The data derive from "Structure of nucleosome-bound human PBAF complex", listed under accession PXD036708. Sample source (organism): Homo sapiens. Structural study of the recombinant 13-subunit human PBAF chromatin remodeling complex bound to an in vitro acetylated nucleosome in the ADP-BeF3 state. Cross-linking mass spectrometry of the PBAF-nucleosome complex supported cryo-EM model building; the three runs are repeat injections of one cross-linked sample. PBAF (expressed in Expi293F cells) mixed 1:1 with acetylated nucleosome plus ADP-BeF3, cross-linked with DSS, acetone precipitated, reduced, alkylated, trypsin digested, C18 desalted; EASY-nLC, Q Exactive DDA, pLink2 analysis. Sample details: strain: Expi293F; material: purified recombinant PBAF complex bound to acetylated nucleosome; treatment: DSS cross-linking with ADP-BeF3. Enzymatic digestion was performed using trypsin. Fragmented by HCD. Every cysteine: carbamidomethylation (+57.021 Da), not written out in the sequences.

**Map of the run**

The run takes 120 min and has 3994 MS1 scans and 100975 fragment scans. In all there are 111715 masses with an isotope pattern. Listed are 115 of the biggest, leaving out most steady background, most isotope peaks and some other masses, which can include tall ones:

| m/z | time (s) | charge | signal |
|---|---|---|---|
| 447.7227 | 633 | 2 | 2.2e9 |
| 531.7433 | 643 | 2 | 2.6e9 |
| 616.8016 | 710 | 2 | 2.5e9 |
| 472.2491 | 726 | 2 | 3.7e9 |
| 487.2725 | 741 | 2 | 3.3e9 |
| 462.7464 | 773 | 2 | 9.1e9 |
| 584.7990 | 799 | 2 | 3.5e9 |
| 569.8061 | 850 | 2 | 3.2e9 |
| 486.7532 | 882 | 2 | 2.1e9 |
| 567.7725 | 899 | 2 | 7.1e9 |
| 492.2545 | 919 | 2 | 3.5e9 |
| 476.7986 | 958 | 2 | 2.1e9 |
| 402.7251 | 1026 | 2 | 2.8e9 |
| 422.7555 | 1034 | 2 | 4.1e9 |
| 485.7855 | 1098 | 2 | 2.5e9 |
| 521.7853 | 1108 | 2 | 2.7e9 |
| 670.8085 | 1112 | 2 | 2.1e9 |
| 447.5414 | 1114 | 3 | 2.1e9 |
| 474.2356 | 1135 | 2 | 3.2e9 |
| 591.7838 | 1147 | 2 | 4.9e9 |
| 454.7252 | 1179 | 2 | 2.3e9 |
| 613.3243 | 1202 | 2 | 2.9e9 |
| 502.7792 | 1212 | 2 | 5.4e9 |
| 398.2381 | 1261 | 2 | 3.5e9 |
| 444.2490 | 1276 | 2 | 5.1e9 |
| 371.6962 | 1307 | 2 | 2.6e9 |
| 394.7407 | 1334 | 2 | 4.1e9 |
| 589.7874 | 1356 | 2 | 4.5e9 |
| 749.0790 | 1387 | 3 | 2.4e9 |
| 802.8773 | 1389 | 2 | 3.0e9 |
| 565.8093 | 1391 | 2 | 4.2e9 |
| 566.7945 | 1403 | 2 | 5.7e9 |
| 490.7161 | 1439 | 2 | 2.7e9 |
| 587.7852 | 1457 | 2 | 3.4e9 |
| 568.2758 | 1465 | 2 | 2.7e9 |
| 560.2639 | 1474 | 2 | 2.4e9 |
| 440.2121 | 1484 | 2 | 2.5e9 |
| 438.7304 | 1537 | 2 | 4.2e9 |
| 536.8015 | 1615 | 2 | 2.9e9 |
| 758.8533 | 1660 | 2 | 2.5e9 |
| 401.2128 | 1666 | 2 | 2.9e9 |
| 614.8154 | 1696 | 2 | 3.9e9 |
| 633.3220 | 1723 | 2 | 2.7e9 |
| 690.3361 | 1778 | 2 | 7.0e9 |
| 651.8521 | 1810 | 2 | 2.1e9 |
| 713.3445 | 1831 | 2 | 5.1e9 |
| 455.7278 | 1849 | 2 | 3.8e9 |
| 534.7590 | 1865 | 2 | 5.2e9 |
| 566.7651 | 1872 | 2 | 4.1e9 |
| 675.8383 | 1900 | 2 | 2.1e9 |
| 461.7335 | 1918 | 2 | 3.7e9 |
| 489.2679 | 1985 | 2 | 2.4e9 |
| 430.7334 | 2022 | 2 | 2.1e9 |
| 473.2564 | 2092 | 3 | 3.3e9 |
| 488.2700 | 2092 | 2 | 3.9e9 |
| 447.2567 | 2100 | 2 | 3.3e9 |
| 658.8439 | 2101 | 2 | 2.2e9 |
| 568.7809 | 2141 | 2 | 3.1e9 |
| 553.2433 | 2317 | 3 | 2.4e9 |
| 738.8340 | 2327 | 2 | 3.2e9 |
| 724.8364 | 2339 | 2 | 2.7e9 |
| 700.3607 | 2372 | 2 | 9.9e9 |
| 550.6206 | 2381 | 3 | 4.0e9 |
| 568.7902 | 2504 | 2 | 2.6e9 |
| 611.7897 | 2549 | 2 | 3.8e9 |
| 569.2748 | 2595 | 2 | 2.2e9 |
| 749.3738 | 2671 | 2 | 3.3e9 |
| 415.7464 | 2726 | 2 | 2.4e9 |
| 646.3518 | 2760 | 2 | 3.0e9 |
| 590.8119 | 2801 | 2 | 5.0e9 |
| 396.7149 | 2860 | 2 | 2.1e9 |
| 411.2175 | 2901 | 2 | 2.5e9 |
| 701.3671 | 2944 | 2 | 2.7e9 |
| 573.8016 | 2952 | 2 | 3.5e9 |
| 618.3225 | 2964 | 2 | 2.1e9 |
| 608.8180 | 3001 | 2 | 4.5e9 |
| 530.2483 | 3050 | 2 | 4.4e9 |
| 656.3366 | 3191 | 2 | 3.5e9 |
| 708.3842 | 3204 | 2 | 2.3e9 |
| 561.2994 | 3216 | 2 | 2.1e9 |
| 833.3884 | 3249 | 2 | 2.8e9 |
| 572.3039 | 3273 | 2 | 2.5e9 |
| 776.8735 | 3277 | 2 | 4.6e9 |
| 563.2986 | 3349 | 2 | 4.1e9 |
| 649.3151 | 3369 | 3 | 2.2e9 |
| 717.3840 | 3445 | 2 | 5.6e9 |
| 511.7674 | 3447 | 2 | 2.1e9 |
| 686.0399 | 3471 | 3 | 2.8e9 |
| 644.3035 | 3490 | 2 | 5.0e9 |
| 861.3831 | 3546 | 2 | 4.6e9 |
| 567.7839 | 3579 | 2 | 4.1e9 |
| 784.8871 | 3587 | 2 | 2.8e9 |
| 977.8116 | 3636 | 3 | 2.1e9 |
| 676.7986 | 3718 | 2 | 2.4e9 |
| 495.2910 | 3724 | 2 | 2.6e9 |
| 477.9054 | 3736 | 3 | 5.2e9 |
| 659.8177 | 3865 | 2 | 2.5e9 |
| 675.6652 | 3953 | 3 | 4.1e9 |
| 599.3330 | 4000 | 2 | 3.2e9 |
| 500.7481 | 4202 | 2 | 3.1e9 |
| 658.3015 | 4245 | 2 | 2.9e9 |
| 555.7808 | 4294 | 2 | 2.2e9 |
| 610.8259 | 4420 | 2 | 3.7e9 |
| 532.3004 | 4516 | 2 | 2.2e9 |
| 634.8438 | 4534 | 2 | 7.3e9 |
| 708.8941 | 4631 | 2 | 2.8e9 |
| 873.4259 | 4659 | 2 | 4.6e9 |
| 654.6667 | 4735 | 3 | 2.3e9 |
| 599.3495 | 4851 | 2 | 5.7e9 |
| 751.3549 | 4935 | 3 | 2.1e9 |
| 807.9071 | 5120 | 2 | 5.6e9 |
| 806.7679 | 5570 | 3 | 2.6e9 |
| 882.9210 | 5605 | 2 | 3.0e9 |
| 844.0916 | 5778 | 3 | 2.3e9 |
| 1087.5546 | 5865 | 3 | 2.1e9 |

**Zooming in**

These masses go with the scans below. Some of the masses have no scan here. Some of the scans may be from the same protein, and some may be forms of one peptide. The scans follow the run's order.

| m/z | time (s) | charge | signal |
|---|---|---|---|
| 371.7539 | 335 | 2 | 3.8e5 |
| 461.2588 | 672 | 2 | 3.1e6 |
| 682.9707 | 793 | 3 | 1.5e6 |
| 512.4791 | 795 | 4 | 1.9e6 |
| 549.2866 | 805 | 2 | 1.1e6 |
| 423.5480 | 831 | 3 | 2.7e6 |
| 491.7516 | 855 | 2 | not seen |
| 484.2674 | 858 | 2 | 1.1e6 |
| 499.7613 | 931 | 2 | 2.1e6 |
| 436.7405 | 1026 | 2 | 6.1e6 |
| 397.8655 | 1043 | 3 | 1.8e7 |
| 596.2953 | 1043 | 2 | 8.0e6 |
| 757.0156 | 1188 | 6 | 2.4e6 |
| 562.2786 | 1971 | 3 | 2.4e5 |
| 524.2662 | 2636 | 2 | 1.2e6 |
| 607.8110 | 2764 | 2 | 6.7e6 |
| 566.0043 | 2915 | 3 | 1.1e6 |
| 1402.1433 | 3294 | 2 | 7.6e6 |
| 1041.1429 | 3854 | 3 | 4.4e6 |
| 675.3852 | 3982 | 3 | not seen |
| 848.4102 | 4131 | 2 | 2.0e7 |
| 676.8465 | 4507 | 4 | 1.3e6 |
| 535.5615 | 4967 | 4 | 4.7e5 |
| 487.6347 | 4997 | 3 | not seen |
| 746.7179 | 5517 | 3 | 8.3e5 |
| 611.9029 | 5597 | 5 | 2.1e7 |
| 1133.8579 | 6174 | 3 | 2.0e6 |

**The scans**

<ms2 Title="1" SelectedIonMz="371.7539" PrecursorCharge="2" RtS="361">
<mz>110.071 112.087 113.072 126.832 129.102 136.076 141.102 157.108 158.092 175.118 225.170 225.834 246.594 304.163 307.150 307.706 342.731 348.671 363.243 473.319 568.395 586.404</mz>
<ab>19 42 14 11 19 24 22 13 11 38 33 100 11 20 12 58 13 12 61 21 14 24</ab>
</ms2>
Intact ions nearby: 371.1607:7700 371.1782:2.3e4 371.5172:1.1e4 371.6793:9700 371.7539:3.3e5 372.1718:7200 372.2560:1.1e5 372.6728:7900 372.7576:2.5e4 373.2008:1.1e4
Rank 1: none found

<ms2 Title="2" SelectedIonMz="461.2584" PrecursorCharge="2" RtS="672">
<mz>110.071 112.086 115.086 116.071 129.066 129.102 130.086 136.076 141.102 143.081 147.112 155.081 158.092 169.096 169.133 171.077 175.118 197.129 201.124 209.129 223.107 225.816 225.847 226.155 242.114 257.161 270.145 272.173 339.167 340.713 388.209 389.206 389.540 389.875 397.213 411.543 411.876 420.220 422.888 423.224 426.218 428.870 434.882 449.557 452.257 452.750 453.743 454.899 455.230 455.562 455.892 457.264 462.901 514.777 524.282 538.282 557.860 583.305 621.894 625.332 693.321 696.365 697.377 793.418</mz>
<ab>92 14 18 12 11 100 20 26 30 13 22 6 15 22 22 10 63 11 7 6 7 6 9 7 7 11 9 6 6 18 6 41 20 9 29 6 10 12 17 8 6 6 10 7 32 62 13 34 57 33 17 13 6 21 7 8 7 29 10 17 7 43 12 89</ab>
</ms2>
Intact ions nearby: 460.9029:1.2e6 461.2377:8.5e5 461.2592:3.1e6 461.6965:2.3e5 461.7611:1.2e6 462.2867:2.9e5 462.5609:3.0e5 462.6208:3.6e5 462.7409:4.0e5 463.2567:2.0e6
Rank 1: KPATSYVR (90%)
From: Large ribosomal subunit protein eL28 (RPL28, P46779)
Peak labels: 112.086 (imm. R-NH3); 136.076 (imm. Y); 158.092 (y1-NH3); 175.118 (y1); 209.129 (b2-NH3); 226.155 (b2); 257.161 (y2-NH3); 270.145 (internal-PAT); 388.209 (y7-H2O^2); 397.213 (y7^2); 420.220 (y3-NH3); 452.257 (parent-H2O^2); 452.750 (parent-NH3^2); 524.282 (y4); 625.332 (y5); 696.365 (y6); 793.418 (y7)

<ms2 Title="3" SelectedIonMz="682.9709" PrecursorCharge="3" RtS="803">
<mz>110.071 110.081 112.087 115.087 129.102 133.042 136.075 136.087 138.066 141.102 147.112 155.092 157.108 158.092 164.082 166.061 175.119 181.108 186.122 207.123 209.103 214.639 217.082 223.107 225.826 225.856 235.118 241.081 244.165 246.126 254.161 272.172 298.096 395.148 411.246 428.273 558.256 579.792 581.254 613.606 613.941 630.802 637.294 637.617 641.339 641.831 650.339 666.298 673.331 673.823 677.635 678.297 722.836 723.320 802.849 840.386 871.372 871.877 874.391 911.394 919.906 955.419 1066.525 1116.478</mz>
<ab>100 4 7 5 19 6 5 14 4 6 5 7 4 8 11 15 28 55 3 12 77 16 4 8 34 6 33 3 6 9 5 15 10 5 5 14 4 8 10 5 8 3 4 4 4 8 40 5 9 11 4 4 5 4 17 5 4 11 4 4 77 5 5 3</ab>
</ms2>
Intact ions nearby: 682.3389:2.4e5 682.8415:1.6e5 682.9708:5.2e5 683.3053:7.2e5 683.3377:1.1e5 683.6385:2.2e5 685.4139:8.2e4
Rank 1: HAPHCLSEEEGEQDRPR (99%)
From: DnaJ homolog subfamily B member 6 (DNAJB6, O75190)
Peak labels: 110.071 (imm. H); 112.087 (imm. R-NH3); 133.042 (imm. C(cam)); 157.108 (y1-H2O); 158.092 (y1-NH3); 175.119 (y1); 181.108 (a2); 207.123 (internal-PH-CO); 209.103 (b2); 214.639 (y3^2); 217.082 (internal-SE); 235.118 (internal-PH); 254.161 (y2-H2O); 272.172 (y2); 298.096 (internal-HC); 395.148 (internal-PHC); 411.246 (y3-NH3); 428.273 (y3); 558.256 (y9^2); 581.254 (y14^3); 613.606 (y15^3); 613.941 (y15^3 iso1); 666.298 (y11^2); 722.836 (y12^2); 802.849 (y13^2); 840.386 (y7-NH3); 871.372 (y14^2); 911.394 (y15-NH3^2); 919.906 (y15^2); 955.419 (y16^2)

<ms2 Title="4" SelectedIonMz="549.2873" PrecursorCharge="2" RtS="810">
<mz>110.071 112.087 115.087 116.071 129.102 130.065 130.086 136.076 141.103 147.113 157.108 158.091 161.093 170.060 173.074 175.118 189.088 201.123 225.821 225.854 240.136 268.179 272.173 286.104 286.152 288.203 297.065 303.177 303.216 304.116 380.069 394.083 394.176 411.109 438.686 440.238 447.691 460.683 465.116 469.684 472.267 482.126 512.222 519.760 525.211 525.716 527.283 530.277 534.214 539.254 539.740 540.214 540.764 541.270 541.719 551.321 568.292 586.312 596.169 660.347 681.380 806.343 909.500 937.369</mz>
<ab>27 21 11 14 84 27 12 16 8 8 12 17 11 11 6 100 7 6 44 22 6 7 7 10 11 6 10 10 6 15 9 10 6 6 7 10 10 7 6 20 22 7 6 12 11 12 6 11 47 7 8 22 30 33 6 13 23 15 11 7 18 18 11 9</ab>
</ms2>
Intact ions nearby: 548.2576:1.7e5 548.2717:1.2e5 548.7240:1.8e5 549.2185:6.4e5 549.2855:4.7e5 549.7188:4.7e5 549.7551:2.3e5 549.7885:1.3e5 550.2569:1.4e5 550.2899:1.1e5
Rank 1: TSDLIQHQR (99%)
From: Zinc finger protein 3 (ZNF3, P17036)
Peak labels: 110.071 (imm. H); 112.087 (imm. R-NH3); 157.108 (y1-H2O); 158.091 (y1-NH3); 161.093 (a2); 175.118 (y1); 189.088 (b2); 286.104 (b3-H2O); 286.152 (y2-NH3); 303.177 (y2); 304.116 (b3); 440.238 (y3); 530.277 (b5); 568.292 (y4); 681.380 (y5); 909.500 (y7)

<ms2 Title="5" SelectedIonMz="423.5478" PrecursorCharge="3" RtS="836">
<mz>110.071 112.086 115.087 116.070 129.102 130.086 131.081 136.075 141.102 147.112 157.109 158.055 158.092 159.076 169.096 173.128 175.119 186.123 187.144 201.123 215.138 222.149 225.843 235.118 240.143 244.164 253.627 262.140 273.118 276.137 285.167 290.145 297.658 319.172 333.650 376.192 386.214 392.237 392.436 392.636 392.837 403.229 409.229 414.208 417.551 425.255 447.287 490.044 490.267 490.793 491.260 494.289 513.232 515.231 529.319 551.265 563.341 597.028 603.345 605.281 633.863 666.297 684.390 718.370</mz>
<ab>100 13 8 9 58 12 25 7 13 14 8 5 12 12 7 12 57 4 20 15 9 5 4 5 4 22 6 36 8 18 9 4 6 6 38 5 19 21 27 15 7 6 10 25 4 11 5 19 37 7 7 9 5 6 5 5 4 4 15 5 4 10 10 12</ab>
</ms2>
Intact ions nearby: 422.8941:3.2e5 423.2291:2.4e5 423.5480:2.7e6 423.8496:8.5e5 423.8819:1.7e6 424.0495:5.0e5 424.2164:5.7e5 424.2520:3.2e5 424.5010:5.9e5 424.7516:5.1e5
Rank 1: RQEHDISLDR (99%)
From: Symplekin (SYMPK, Q92797)
Peak labels: 110.071 (imm. H); 112.086 (imm. R-NH3); 157.109 (y1-H2O); 158.092 (y1-NH3); 173.128 (internal-IS-CO); 175.119 (y1); 201.123 (internal-IS); 273.118 (y2-NH3); 276.137 (b4^2); 285.167 (b2); 290.145 (y2); 333.650 (b5^2); 386.214 (a3); 403.229 (y3); 414.208 (b3); 551.265 (b4); 603.345 (y5); 666.297 (b5); 718.370 (y6)

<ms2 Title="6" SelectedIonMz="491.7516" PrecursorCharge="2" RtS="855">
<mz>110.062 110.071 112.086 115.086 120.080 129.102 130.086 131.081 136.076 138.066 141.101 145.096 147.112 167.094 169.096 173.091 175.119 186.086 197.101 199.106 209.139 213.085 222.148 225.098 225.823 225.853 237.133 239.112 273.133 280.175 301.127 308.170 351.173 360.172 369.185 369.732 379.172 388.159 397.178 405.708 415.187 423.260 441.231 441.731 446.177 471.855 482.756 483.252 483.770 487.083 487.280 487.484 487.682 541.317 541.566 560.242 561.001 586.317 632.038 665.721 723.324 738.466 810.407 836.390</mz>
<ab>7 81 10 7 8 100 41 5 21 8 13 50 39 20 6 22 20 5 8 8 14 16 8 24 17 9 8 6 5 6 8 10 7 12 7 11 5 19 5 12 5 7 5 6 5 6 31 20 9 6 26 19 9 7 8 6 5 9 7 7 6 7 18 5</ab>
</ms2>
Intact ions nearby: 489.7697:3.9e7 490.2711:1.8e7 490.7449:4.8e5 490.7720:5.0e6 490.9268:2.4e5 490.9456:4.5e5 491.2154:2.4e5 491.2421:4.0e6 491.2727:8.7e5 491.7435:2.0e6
Rank 1: TASHYYIK (95%)
From: Activating signal cointegrator 1 complex subunit 3 (ASCC3, Q8N3C0)
Peak labels: 110.071 (imm. H); 129.102 (y1-H2O); 130.086 (y1-NH3); 136.076 (imm. Y); 145.096 (a2); 147.112 (y1); 173.091 (b2); 369.185 (a4); 379.172 (b4-H2O); 388.159 (internal-SHY); 397.178 (b4); 405.708 (y6^2); 423.260 (y3); 441.231 (y7^2); 441.731 (y7^2 iso1); 560.242 (b5); 586.317 (y4); 810.407 (y6); 836.390 (b7)

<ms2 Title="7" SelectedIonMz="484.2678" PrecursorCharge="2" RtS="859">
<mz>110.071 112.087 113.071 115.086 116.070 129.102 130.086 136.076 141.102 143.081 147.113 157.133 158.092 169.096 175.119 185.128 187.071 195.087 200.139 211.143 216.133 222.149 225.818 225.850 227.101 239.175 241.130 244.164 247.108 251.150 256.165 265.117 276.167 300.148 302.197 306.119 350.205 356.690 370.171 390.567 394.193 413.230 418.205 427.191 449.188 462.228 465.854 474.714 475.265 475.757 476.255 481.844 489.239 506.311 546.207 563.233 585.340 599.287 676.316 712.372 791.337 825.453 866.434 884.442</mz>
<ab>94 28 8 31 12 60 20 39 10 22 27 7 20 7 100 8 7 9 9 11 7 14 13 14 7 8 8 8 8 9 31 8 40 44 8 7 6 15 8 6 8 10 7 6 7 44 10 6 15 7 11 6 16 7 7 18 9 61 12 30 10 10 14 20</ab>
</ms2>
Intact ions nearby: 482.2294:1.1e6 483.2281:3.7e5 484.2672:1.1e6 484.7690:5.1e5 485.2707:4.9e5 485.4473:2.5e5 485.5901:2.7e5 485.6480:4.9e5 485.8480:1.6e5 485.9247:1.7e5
Rank 1: AALLHGETR (99%)
From: Ribonuclease P protein subunit p30 (RPP30, P78346)
Peak labels: 110.071 (imm. H); 112.087 (imm. R-NH3); 115.086 (a2); 143.081 (b2); 157.133 (internal-AL-CO); 158.092 (y1-NH3); 175.119 (y1); 185.128 (internal-AL); 187.071 (internal-GE); 195.087 (internal-HG); 251.150 (internal-LH); 256.165 (b3); 276.167 (y2); 300.148 (y5^2); 356.690 (y6^2); 413.230 (y7^2); 462.228 (y4); 475.265 (parent-H2O^2); 475.757 (parent-NH3^2); 506.311 (b5); 599.287 (y5); 712.372 (y6); 825.453 (y7)

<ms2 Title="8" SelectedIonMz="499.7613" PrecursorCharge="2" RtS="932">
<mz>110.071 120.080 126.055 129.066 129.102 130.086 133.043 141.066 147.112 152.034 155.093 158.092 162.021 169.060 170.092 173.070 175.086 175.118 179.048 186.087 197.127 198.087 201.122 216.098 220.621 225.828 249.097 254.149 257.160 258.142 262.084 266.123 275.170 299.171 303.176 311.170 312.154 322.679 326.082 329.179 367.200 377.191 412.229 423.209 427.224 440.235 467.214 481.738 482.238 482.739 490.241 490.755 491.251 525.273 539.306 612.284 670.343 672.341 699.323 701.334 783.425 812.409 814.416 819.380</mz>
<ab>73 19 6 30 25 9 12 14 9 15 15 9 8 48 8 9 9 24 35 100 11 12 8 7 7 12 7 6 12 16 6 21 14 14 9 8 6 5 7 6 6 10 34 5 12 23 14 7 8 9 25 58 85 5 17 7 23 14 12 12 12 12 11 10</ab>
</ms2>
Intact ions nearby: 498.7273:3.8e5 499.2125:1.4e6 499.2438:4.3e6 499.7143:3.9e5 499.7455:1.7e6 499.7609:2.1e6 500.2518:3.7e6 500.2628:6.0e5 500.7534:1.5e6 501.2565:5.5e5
Rank 1: SQLMVHQR (98%)
From: Zinc finger protein 577 (ZNF577, Q9BSK1)
Peak labels: 110.071 (imm. H); 158.092 (y1-NH3); 175.118 (y1); 198.087 (b2-H2O); 216.098 (b2); 303.176 (y2); 311.170 (b3-H2O); 312.154 (b3-NH3); 329.179 (b3); 423.209 (y3-NH3); 440.235 (y3); 490.755 (parent-H2O^2); 491.251 (parent-NH3^2); 539.306 (y4); 670.343 (y5); 783.425 (y6)

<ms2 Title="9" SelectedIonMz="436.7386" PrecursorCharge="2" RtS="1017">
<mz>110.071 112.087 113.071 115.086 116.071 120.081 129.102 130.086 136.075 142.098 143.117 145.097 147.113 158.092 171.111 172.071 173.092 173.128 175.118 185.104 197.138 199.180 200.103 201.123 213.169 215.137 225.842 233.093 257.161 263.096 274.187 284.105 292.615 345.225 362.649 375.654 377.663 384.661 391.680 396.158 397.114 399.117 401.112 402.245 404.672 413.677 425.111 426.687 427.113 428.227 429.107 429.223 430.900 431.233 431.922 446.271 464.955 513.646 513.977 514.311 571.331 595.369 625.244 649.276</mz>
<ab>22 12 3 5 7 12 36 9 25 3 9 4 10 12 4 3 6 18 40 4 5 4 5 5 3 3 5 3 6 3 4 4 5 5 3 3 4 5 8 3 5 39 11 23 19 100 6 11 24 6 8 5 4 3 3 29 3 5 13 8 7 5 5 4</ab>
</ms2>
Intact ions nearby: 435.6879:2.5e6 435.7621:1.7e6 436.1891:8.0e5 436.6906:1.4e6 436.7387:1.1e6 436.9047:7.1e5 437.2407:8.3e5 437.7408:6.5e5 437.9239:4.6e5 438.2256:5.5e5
Rank 1: unidentified

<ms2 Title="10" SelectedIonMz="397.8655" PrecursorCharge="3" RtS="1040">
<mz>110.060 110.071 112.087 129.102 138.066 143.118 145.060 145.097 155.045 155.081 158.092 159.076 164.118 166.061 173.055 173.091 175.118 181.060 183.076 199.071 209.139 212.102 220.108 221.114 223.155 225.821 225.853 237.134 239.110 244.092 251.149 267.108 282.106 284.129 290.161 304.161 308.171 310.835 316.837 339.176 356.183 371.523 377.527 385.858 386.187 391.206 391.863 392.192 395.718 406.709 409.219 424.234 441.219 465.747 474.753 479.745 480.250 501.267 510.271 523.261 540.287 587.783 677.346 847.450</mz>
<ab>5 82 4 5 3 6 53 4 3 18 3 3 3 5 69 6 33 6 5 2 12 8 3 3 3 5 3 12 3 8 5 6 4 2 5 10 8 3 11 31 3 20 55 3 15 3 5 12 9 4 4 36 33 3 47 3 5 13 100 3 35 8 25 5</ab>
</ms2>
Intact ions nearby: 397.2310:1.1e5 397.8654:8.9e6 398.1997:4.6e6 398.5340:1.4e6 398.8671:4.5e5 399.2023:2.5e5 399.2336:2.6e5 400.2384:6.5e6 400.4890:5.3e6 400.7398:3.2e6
Rank 1: DQATVHVYMK (85%)
From: Protocadherin Fat 4 (FAT4, Q6V0I7)
Peak labels: 110.071 (imm. H); 129.102 (y1-H2O); 221.114 (y3^2); 244.092 (b2); 316.837 (y8^3); 339.176 (y5^2); 391.863 (parent-H2O^3); 392.192 (parent-NH3^3); 409.219 (internal-ATVH); 441.219 (y3); 465.747 (y8-H2O^2); 474.753 (y8^2); 523.261 (y4-NH3); 540.287 (y4); 677.346 (y5)

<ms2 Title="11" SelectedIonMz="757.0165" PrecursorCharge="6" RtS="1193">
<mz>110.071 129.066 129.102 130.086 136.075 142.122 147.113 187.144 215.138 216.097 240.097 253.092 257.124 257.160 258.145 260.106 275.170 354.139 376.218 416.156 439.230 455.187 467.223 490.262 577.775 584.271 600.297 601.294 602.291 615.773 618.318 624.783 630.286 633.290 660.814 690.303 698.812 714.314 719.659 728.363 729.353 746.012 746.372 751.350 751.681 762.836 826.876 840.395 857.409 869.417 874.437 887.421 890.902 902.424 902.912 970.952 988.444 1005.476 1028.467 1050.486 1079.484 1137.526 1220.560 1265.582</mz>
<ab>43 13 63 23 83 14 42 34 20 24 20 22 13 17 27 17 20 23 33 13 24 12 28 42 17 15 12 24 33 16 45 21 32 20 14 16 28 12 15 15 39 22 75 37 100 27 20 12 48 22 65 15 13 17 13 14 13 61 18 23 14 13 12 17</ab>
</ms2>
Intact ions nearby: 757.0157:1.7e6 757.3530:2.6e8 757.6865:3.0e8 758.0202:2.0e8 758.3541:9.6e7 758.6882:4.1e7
Rank 1: QPHGGQQKPSYGSGYQSHQGQQQSYNQSPYSNYGPPQGKQK via the M+1 peak (30%); else SCWALAQAYNPM[Oxidation]ARDLFNAAFVSCWSELNEDQQDELIR via the M+2 peak (15%)
The fragments do not clearly separate these candidates.
Peak labels, assuming the first: 110.071 (imm. H); 129.102 (y1-H2O); 130.086 (y1-NH3); 136.075 (imm. Y); 147.113 (y1); 257.160 (y2-H2O); 258.145 (y2-NH3); 275.170 (y2); 624.783 (b12-NH3^2); 1265.582 (b12)

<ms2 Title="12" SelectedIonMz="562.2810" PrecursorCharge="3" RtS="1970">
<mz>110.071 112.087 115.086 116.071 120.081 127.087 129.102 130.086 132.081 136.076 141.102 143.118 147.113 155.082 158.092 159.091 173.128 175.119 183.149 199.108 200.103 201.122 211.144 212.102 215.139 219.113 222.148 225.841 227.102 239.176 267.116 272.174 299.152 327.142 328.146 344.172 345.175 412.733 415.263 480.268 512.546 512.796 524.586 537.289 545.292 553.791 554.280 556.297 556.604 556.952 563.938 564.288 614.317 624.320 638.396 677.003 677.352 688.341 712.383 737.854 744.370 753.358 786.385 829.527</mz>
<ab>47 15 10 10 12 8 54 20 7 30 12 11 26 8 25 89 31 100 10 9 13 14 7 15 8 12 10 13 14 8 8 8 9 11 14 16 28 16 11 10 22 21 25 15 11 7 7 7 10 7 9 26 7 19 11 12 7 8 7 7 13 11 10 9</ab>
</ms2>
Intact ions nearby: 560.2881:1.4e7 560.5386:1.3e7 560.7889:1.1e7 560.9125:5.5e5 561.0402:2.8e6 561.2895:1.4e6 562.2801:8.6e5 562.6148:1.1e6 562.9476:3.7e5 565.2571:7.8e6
Rank 1: LPEYTVTQESGPAHR (99%)
From: RISC-loading complex subunit TARBP2 (TARBP2, Q15633)
Peak labels: 110.071 (imm. H); 112.087 (imm. R-NH3); 136.076 (imm. Y); 158.092 (y1-NH3); 175.119 (y1); 183.149 (a2); 211.144 (b2); 480.268 (y4); 524.586 (y14^3); 537.289 (y5); 556.604 (parent-NH3^3); 624.320 (y6); 737.854 (y13^2); 753.358 (y7); 786.385 (y14^2)

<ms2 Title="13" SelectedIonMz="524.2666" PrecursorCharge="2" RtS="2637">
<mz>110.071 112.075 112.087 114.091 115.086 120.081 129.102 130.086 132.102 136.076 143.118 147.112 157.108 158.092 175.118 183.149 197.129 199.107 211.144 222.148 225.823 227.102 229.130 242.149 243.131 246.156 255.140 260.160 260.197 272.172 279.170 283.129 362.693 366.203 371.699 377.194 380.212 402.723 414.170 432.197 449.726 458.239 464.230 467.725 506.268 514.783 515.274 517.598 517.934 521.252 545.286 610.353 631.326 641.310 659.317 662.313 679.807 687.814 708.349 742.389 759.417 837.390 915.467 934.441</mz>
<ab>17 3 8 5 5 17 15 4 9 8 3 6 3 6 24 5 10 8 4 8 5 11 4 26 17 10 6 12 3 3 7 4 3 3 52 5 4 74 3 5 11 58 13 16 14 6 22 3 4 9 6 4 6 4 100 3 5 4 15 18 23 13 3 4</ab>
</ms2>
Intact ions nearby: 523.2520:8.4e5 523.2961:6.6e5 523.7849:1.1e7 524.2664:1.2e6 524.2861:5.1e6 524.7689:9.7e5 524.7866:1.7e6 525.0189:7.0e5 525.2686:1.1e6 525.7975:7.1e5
Rank 1: LPEYICPR (90%)
From: E3 ubiquitin-protein ligase RNF115 (RNF115, Q9Y4L5)
Peak labels: 112.087 (imm. R-NH3); 136.076 (imm. Y); 157.108 (y1-H2O); 158.092 (y1-NH3); 175.118 (y1); 183.149 (a2); 211.144 (b2); 272.172 (y2); 432.197 (y3); 467.725 (y7^2); 545.286 (y4); 708.349 (y5); 837.390 (y6); 934.441 (y7)

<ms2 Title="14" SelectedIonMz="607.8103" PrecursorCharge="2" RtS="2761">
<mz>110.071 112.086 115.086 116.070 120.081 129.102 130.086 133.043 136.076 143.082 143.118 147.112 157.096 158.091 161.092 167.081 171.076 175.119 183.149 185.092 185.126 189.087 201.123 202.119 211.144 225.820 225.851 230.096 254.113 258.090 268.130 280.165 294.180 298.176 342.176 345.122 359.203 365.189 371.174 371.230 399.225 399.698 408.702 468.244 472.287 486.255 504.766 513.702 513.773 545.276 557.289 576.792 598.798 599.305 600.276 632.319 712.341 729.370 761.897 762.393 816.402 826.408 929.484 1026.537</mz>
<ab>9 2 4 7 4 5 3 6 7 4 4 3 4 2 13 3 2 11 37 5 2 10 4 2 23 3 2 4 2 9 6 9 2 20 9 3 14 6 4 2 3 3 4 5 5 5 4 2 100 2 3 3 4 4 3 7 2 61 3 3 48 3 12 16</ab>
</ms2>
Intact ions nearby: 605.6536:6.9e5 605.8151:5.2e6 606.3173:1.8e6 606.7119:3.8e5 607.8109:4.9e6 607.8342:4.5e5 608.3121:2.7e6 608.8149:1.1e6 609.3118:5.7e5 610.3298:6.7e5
Rank 1: SPTISHKDSSR (50%)
From: Acetyl-coenzyme A transporter 1 (SLC33A1, O00400), if the peptide is right
Peak labels: 110.071 (imm. H); 112.086 (imm. R-NH3); 157.096 (a2); 158.091 (y1-NH3); 167.081 (b2-H2O); 175.119 (y1); 185.092 (b2); 268.130 (b3-H2O); 365.189 (y6^2); 371.230 (a4); 399.225 (b4); 399.698 (y7-H2O^2); 408.702 (y7^2); 468.244 (b5-H2O); 486.255 (b5); 598.798 (parent-H2O^2); 599.305 (parent-NH3^2); 712.341 (y6-NH3); 729.370 (y6); 816.402 (y7); 929.484 (y8)

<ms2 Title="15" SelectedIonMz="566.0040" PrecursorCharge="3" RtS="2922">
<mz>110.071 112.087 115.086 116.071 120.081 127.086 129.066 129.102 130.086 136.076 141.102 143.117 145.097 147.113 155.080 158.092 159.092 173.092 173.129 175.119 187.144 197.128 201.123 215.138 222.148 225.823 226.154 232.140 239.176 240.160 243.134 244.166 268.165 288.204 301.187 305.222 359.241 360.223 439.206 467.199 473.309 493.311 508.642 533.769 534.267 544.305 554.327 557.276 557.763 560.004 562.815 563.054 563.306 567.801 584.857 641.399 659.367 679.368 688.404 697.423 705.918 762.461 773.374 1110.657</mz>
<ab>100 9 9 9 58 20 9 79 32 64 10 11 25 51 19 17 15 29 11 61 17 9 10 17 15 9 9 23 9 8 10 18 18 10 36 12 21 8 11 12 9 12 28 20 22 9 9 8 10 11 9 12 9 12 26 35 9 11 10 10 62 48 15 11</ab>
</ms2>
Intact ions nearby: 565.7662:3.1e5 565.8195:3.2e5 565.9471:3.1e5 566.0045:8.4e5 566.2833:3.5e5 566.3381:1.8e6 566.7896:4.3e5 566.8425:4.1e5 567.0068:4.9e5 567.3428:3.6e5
Rank 1: unidentified

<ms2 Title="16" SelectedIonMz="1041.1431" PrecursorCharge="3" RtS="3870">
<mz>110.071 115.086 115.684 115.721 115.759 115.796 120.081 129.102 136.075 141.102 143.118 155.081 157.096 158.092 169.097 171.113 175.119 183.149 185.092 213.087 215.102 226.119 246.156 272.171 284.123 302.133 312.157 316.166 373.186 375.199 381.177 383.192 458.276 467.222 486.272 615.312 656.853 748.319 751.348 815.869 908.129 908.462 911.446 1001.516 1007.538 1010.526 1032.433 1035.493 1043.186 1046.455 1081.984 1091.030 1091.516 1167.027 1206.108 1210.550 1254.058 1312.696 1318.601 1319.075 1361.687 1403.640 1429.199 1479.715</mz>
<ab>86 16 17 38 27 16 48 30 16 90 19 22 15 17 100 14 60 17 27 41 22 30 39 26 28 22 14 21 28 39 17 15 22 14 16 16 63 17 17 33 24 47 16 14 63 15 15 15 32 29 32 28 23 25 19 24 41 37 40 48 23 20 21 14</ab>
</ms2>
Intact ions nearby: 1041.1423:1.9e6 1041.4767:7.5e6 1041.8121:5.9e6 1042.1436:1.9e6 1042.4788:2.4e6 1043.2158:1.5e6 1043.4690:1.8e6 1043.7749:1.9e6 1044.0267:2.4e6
Rank 1: no confident match

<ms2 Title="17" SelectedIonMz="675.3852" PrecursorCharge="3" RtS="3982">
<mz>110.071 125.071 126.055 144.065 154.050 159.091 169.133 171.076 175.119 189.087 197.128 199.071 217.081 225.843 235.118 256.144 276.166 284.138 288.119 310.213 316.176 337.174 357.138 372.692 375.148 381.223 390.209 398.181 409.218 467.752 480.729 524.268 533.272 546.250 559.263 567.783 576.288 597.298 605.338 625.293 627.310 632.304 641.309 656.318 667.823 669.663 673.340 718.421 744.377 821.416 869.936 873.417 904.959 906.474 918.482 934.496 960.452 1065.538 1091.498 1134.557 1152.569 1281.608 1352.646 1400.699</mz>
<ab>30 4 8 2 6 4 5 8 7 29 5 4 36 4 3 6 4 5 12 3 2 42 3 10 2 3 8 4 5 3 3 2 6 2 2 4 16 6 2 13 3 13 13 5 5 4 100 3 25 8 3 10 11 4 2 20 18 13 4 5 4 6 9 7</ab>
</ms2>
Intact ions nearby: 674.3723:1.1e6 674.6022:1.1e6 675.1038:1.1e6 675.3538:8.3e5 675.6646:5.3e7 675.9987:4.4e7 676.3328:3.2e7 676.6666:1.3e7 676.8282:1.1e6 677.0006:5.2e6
Rank 1: unknown
Seems to contain ions of: SEASLHPVLMSEAPWNTR, charge 3, m/z 675.66; its peaks: 175.119 (y1); 217.081 (b2); 276.166 (y2); 288.119 (b3); 375.148 (b4); 390.209 (y3); 576.288 (y4); 625.293 (b6); 673.340 (y5); 744.377 (y6); 821.416 (b8); 873.417 (y7); 934.496 (b9); 960.452 (y8); 1065.538 (b10); 1091.498 (y9); 1152.569 (b11); 1281.608 (b12); 1352.646 (b13); 1400.699 (y12)

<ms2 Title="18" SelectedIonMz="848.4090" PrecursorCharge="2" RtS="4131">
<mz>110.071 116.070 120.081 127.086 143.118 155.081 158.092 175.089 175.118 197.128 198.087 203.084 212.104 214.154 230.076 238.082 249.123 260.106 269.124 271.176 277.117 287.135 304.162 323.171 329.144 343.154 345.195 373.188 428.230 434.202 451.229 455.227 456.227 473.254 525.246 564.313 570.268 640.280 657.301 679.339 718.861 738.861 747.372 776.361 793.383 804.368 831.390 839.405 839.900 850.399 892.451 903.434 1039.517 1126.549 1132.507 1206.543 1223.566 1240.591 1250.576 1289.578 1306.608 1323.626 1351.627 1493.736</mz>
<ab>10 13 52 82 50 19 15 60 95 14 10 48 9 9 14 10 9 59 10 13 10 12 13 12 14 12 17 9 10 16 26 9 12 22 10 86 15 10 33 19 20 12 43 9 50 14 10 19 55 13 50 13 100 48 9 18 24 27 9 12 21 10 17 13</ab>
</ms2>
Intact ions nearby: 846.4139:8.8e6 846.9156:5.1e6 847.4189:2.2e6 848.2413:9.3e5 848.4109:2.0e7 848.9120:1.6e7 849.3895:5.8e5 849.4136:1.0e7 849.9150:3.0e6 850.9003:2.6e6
Rank 1: unknown

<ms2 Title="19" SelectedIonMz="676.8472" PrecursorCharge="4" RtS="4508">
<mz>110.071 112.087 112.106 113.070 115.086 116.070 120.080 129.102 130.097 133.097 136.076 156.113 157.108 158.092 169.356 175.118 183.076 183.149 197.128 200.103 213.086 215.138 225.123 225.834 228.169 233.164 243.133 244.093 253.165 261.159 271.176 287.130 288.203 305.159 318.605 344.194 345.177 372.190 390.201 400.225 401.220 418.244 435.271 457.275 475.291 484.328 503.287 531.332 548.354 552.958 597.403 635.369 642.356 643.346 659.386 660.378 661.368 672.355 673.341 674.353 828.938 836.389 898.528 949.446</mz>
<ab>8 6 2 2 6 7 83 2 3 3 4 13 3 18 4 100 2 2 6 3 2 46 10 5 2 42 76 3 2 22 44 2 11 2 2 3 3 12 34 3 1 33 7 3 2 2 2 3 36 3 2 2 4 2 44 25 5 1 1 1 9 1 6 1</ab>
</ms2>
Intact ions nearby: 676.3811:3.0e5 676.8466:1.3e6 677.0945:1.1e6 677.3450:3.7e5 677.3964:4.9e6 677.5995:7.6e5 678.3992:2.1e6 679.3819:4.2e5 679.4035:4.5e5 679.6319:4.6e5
Rank 1: AQSAMSPYLVPDTQALCHHLPVIR (90%)
From: Nonsense-mediated mRNA decay factor SMG5 (SMG5, Q9UPR3)
Peak labels: 110.071 (imm. H); 112.087 (imm. R-NH3); 136.076 (imm. Y); 157.108 (y1-H2O); 158.092 (y1-NH3); 175.118 (y1); 183.076 (b2-NH3); 200.103 (b2); 271.176 (y2-NH3); 287.130 (b3); 288.203 (y2); 484.328 (y4); 552.958 (y14^3); 597.403 (y5); 672.355 (parent-H2O^4); 828.938 (y14^2); 949.446 (b9)

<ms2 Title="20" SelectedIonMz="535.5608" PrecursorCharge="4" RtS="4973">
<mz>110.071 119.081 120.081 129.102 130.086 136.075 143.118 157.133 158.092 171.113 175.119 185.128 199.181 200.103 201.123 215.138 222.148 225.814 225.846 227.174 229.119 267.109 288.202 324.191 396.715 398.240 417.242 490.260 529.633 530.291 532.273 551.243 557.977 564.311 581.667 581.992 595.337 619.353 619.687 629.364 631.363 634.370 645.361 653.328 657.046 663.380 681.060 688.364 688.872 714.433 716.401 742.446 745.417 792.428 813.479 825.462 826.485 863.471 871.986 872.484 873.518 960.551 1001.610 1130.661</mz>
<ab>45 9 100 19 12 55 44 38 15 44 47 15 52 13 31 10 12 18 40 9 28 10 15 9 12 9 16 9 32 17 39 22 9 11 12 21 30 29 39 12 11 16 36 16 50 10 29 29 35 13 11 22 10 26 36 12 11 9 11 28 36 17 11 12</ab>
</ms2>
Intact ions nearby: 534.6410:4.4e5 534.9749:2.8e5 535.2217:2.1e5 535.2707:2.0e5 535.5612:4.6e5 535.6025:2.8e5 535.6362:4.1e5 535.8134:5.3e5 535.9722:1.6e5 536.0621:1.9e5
Rank 1: VAILAQLYHEKPLVFLER (99%)
From: Coiled-coil domain-containing protein 97 (CCDC97, Q96F63)
Peak labels: 110.071 (imm. H); 120.081 (imm. F); 136.075 (imm. Y); 143.118 (a2); 157.133 (internal-AI-CO); 158.092 (y1-NH3); 171.113 (b2); 175.119 (y1); 185.128 (internal-AI); 199.181 (internal-IL-CO); 200.103 (internal-AQ); 227.174 (internal-IL); 267.109 (internal-HE); 417.242 (y3); 557.977 (y13^3); 564.311 (y4); 581.667 (y14^3); 619.353 (y15^3); 619.687 (y15^3 iso1); 634.370 (y10^2); 645.361 (y5-H2O); 657.046 (y16^3); 663.380 (y5); 863.471 (y14-NH3^2); 871.986 (y14^2); 873.518 (y7); 1001.610 (y8); 1130.661 (y9)

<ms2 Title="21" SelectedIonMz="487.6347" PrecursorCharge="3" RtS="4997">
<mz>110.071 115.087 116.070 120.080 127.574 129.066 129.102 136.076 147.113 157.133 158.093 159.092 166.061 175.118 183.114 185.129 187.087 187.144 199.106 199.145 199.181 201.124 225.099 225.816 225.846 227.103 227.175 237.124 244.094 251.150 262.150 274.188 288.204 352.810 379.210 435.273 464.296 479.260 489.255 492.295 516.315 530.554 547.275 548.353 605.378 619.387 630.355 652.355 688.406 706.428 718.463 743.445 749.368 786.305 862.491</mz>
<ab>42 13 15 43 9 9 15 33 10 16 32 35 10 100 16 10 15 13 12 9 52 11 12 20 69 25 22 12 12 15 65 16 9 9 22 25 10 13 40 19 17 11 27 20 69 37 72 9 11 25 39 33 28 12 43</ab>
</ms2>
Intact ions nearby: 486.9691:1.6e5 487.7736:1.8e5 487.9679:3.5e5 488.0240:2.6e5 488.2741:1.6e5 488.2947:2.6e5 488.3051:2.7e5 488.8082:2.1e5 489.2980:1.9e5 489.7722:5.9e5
Rank 1: IHGALLILNELVR (99%)
From: Serine/threonine-protein kinase mTOR (MTOR, P42345)
Peak labels: 110.071 (imm. H); 158.093 (y1-NH3); 175.118 (y1); 251.150 (b2); 274.188 (y2); 379.210 (b4); 464.296 (b9-H2O^2); 492.295 (b5); 516.315 (y4); 605.378 (b6); 630.355 (y5); 718.463 (b7); 743.445 (y6)

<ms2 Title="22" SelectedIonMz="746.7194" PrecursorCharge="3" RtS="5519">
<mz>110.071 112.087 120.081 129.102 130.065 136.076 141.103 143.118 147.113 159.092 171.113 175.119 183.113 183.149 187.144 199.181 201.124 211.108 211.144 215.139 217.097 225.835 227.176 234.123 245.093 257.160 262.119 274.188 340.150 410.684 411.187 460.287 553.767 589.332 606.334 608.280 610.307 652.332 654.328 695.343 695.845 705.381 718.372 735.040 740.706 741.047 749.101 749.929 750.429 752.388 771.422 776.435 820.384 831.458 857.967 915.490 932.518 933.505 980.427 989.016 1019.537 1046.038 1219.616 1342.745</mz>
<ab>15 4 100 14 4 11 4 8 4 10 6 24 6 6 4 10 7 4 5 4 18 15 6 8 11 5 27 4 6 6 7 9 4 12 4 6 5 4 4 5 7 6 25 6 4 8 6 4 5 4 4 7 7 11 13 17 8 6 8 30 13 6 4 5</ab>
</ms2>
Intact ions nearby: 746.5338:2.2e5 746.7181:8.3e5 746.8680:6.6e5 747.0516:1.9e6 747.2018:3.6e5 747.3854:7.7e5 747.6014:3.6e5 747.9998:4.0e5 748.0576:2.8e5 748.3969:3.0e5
Rank 1: FNFDTDRPLLSTLEESVVR (99%)
From: Nonsense-mediated mRNA decay factor SMG5 (SMG5, Q9UPR3)
Peak labels: 112.087 (imm. R-NH3); 120.081 (imm. F); 175.119 (y1); 183.113 (internal-LS-H2O); 183.149 (internal-PL-CO); 187.144 (internal-TL-CO); 199.181 (internal-LL-CO); 201.124 (internal-LS); 211.144 (internal-PL); 215.139 (internal-TL); 227.176 (internal-LL); 234.123 (a2); 245.093 (b2-NH3); 257.160 (y2-NH3); 262.119 (b2); 274.188 (y2); 460.287 (y4); 553.767 (b9^2); 589.332 (y5); 610.307 (b10^2); 695.343 (b12-H2O^2); 695.845 (b12-NH3^2); 718.372 (y6); 740.706 (parent-H2O^3); 741.047 (parent-NH3^3); 749.929 (y13^2); 750.429 (y13^2 iso1); 752.388 (b13-NH3^2); 831.458 (y7); 857.967 (y15^2); 915.490 (y16^2); 932.518 (y8); 989.016 (y17^2); 1019.537 (y9); 1046.038 (y18^2); 1219.616 (b10); 1342.745 (y12)

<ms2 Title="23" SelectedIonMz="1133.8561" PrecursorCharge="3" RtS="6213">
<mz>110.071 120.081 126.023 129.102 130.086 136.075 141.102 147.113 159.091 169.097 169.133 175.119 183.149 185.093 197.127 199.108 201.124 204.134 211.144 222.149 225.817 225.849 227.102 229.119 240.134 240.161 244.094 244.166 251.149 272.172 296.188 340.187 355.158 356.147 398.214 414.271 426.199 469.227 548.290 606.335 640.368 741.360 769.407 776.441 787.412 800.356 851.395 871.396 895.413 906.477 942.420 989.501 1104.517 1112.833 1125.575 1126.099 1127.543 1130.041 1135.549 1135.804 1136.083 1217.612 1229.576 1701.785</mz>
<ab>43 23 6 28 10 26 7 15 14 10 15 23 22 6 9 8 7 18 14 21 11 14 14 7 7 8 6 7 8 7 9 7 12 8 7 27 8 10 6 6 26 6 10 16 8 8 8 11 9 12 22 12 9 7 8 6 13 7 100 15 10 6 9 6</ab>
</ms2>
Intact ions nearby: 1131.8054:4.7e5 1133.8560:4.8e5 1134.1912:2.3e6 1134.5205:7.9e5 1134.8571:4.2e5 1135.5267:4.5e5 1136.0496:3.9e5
Rank 1: AAPLEEMEAPAADAIMSPEEELDGYEPEPLGK (90%)
From: Induced myeloid leukemia cell differentiation protein Mcl-1 (MCL1, Q07820)
Peak labels: 129.102 (y1-H2O); 130.086 (y1-NH3); 136.075 (imm. Y); 147.113 (y1); 204.134 (y2); 240.134 (b3); 340.187 (internal-PLE); 355.158 (internal-PAAD); 356.147 (internal-PEE); 414.271 (y4); 426.199 (internal-PAADA); 469.227 (internal-PLEE); 640.368 (y6); 769.407 (y7); 851.395 (y15^2); 871.396 (b8); 942.420 (b9); 989.501 (y9); 1104.517 (y10); 1217.612 (y11); 1229.576 (y23^2); 1701.785 (y15)

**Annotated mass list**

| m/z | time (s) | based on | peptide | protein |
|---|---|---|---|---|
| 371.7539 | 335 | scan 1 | unknown | - |
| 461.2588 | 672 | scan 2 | KPATSYVR | RPL28 |
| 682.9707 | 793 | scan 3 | HAPHCLSEEEGEQDRPR | DNAJB6 |
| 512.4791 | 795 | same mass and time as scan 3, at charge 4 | HAPHCLSEEEGEQDRPR | DNAJB6 |
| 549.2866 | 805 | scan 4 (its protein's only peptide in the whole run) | TSDLIQHQR | ZNF3 (rests on one peptide) |
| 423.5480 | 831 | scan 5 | RQEHDISLDR | SYMPK |
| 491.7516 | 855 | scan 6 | TASHYYIK | ASCC3 |
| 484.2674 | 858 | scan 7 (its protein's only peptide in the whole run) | AALLHGETR | RPP30 (rests on one peptide) |
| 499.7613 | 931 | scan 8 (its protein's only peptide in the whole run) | SQLMVHQR | ZNF577 (rests on one peptide) |
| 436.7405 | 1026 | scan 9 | unknown | - |
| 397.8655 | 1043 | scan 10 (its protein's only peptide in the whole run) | DQATVHVYMK | FAT4 (rests on one peptide) |
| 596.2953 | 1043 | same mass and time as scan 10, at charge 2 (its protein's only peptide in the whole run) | DQATVHVYMK | FAT4 (rests on one peptide) |
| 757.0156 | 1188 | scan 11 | QPHGGQQKPSYGSGYQSHQGQQQSYNQSPYSNYGPPQGKQK via the M+1 peak (only a guess) | - |
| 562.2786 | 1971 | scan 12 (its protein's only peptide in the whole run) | LPEYTVTQESGPAHR | TARBP2 (rests on one peptide) |
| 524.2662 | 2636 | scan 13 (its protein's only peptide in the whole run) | LPEYICPR | RNF115 (rests on one peptide) |
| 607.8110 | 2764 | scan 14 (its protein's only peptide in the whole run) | SPTISHKDSSR (only a guess) | SLC33A1, if the peptide is right (rests on one peptide) |
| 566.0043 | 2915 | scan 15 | unknown | - |
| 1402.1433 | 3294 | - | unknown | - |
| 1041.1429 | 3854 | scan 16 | unknown | - |
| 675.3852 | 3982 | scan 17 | unknown | - |
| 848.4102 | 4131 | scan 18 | unknown | - |
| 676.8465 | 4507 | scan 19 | AQSAMSPYLVPDTQALCHHLPVIR | SMG5 |
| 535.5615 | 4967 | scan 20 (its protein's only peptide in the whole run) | VAILAQLYHEKPLVFLER | CCDC97 (rests on one peptide) |
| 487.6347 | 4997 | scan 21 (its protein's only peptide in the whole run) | IHGALLILNELVR | MTOR (rests on one peptide) |
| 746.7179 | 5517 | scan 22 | FNFDTDRPLLSTLEESVVR | SMG5 |
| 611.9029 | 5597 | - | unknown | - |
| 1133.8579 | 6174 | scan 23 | AAPLEEMEAPAADAIMSPEEELDGYEPEPLGK | MCL1 |

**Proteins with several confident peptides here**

- Scans 19 and 22: 2 peptides of Nonsense-mediated mRNA decay factor SMG5 (SMG5, Q9UPR3). These scans cover residues 747-765 and 849-872 of its 1016 residues.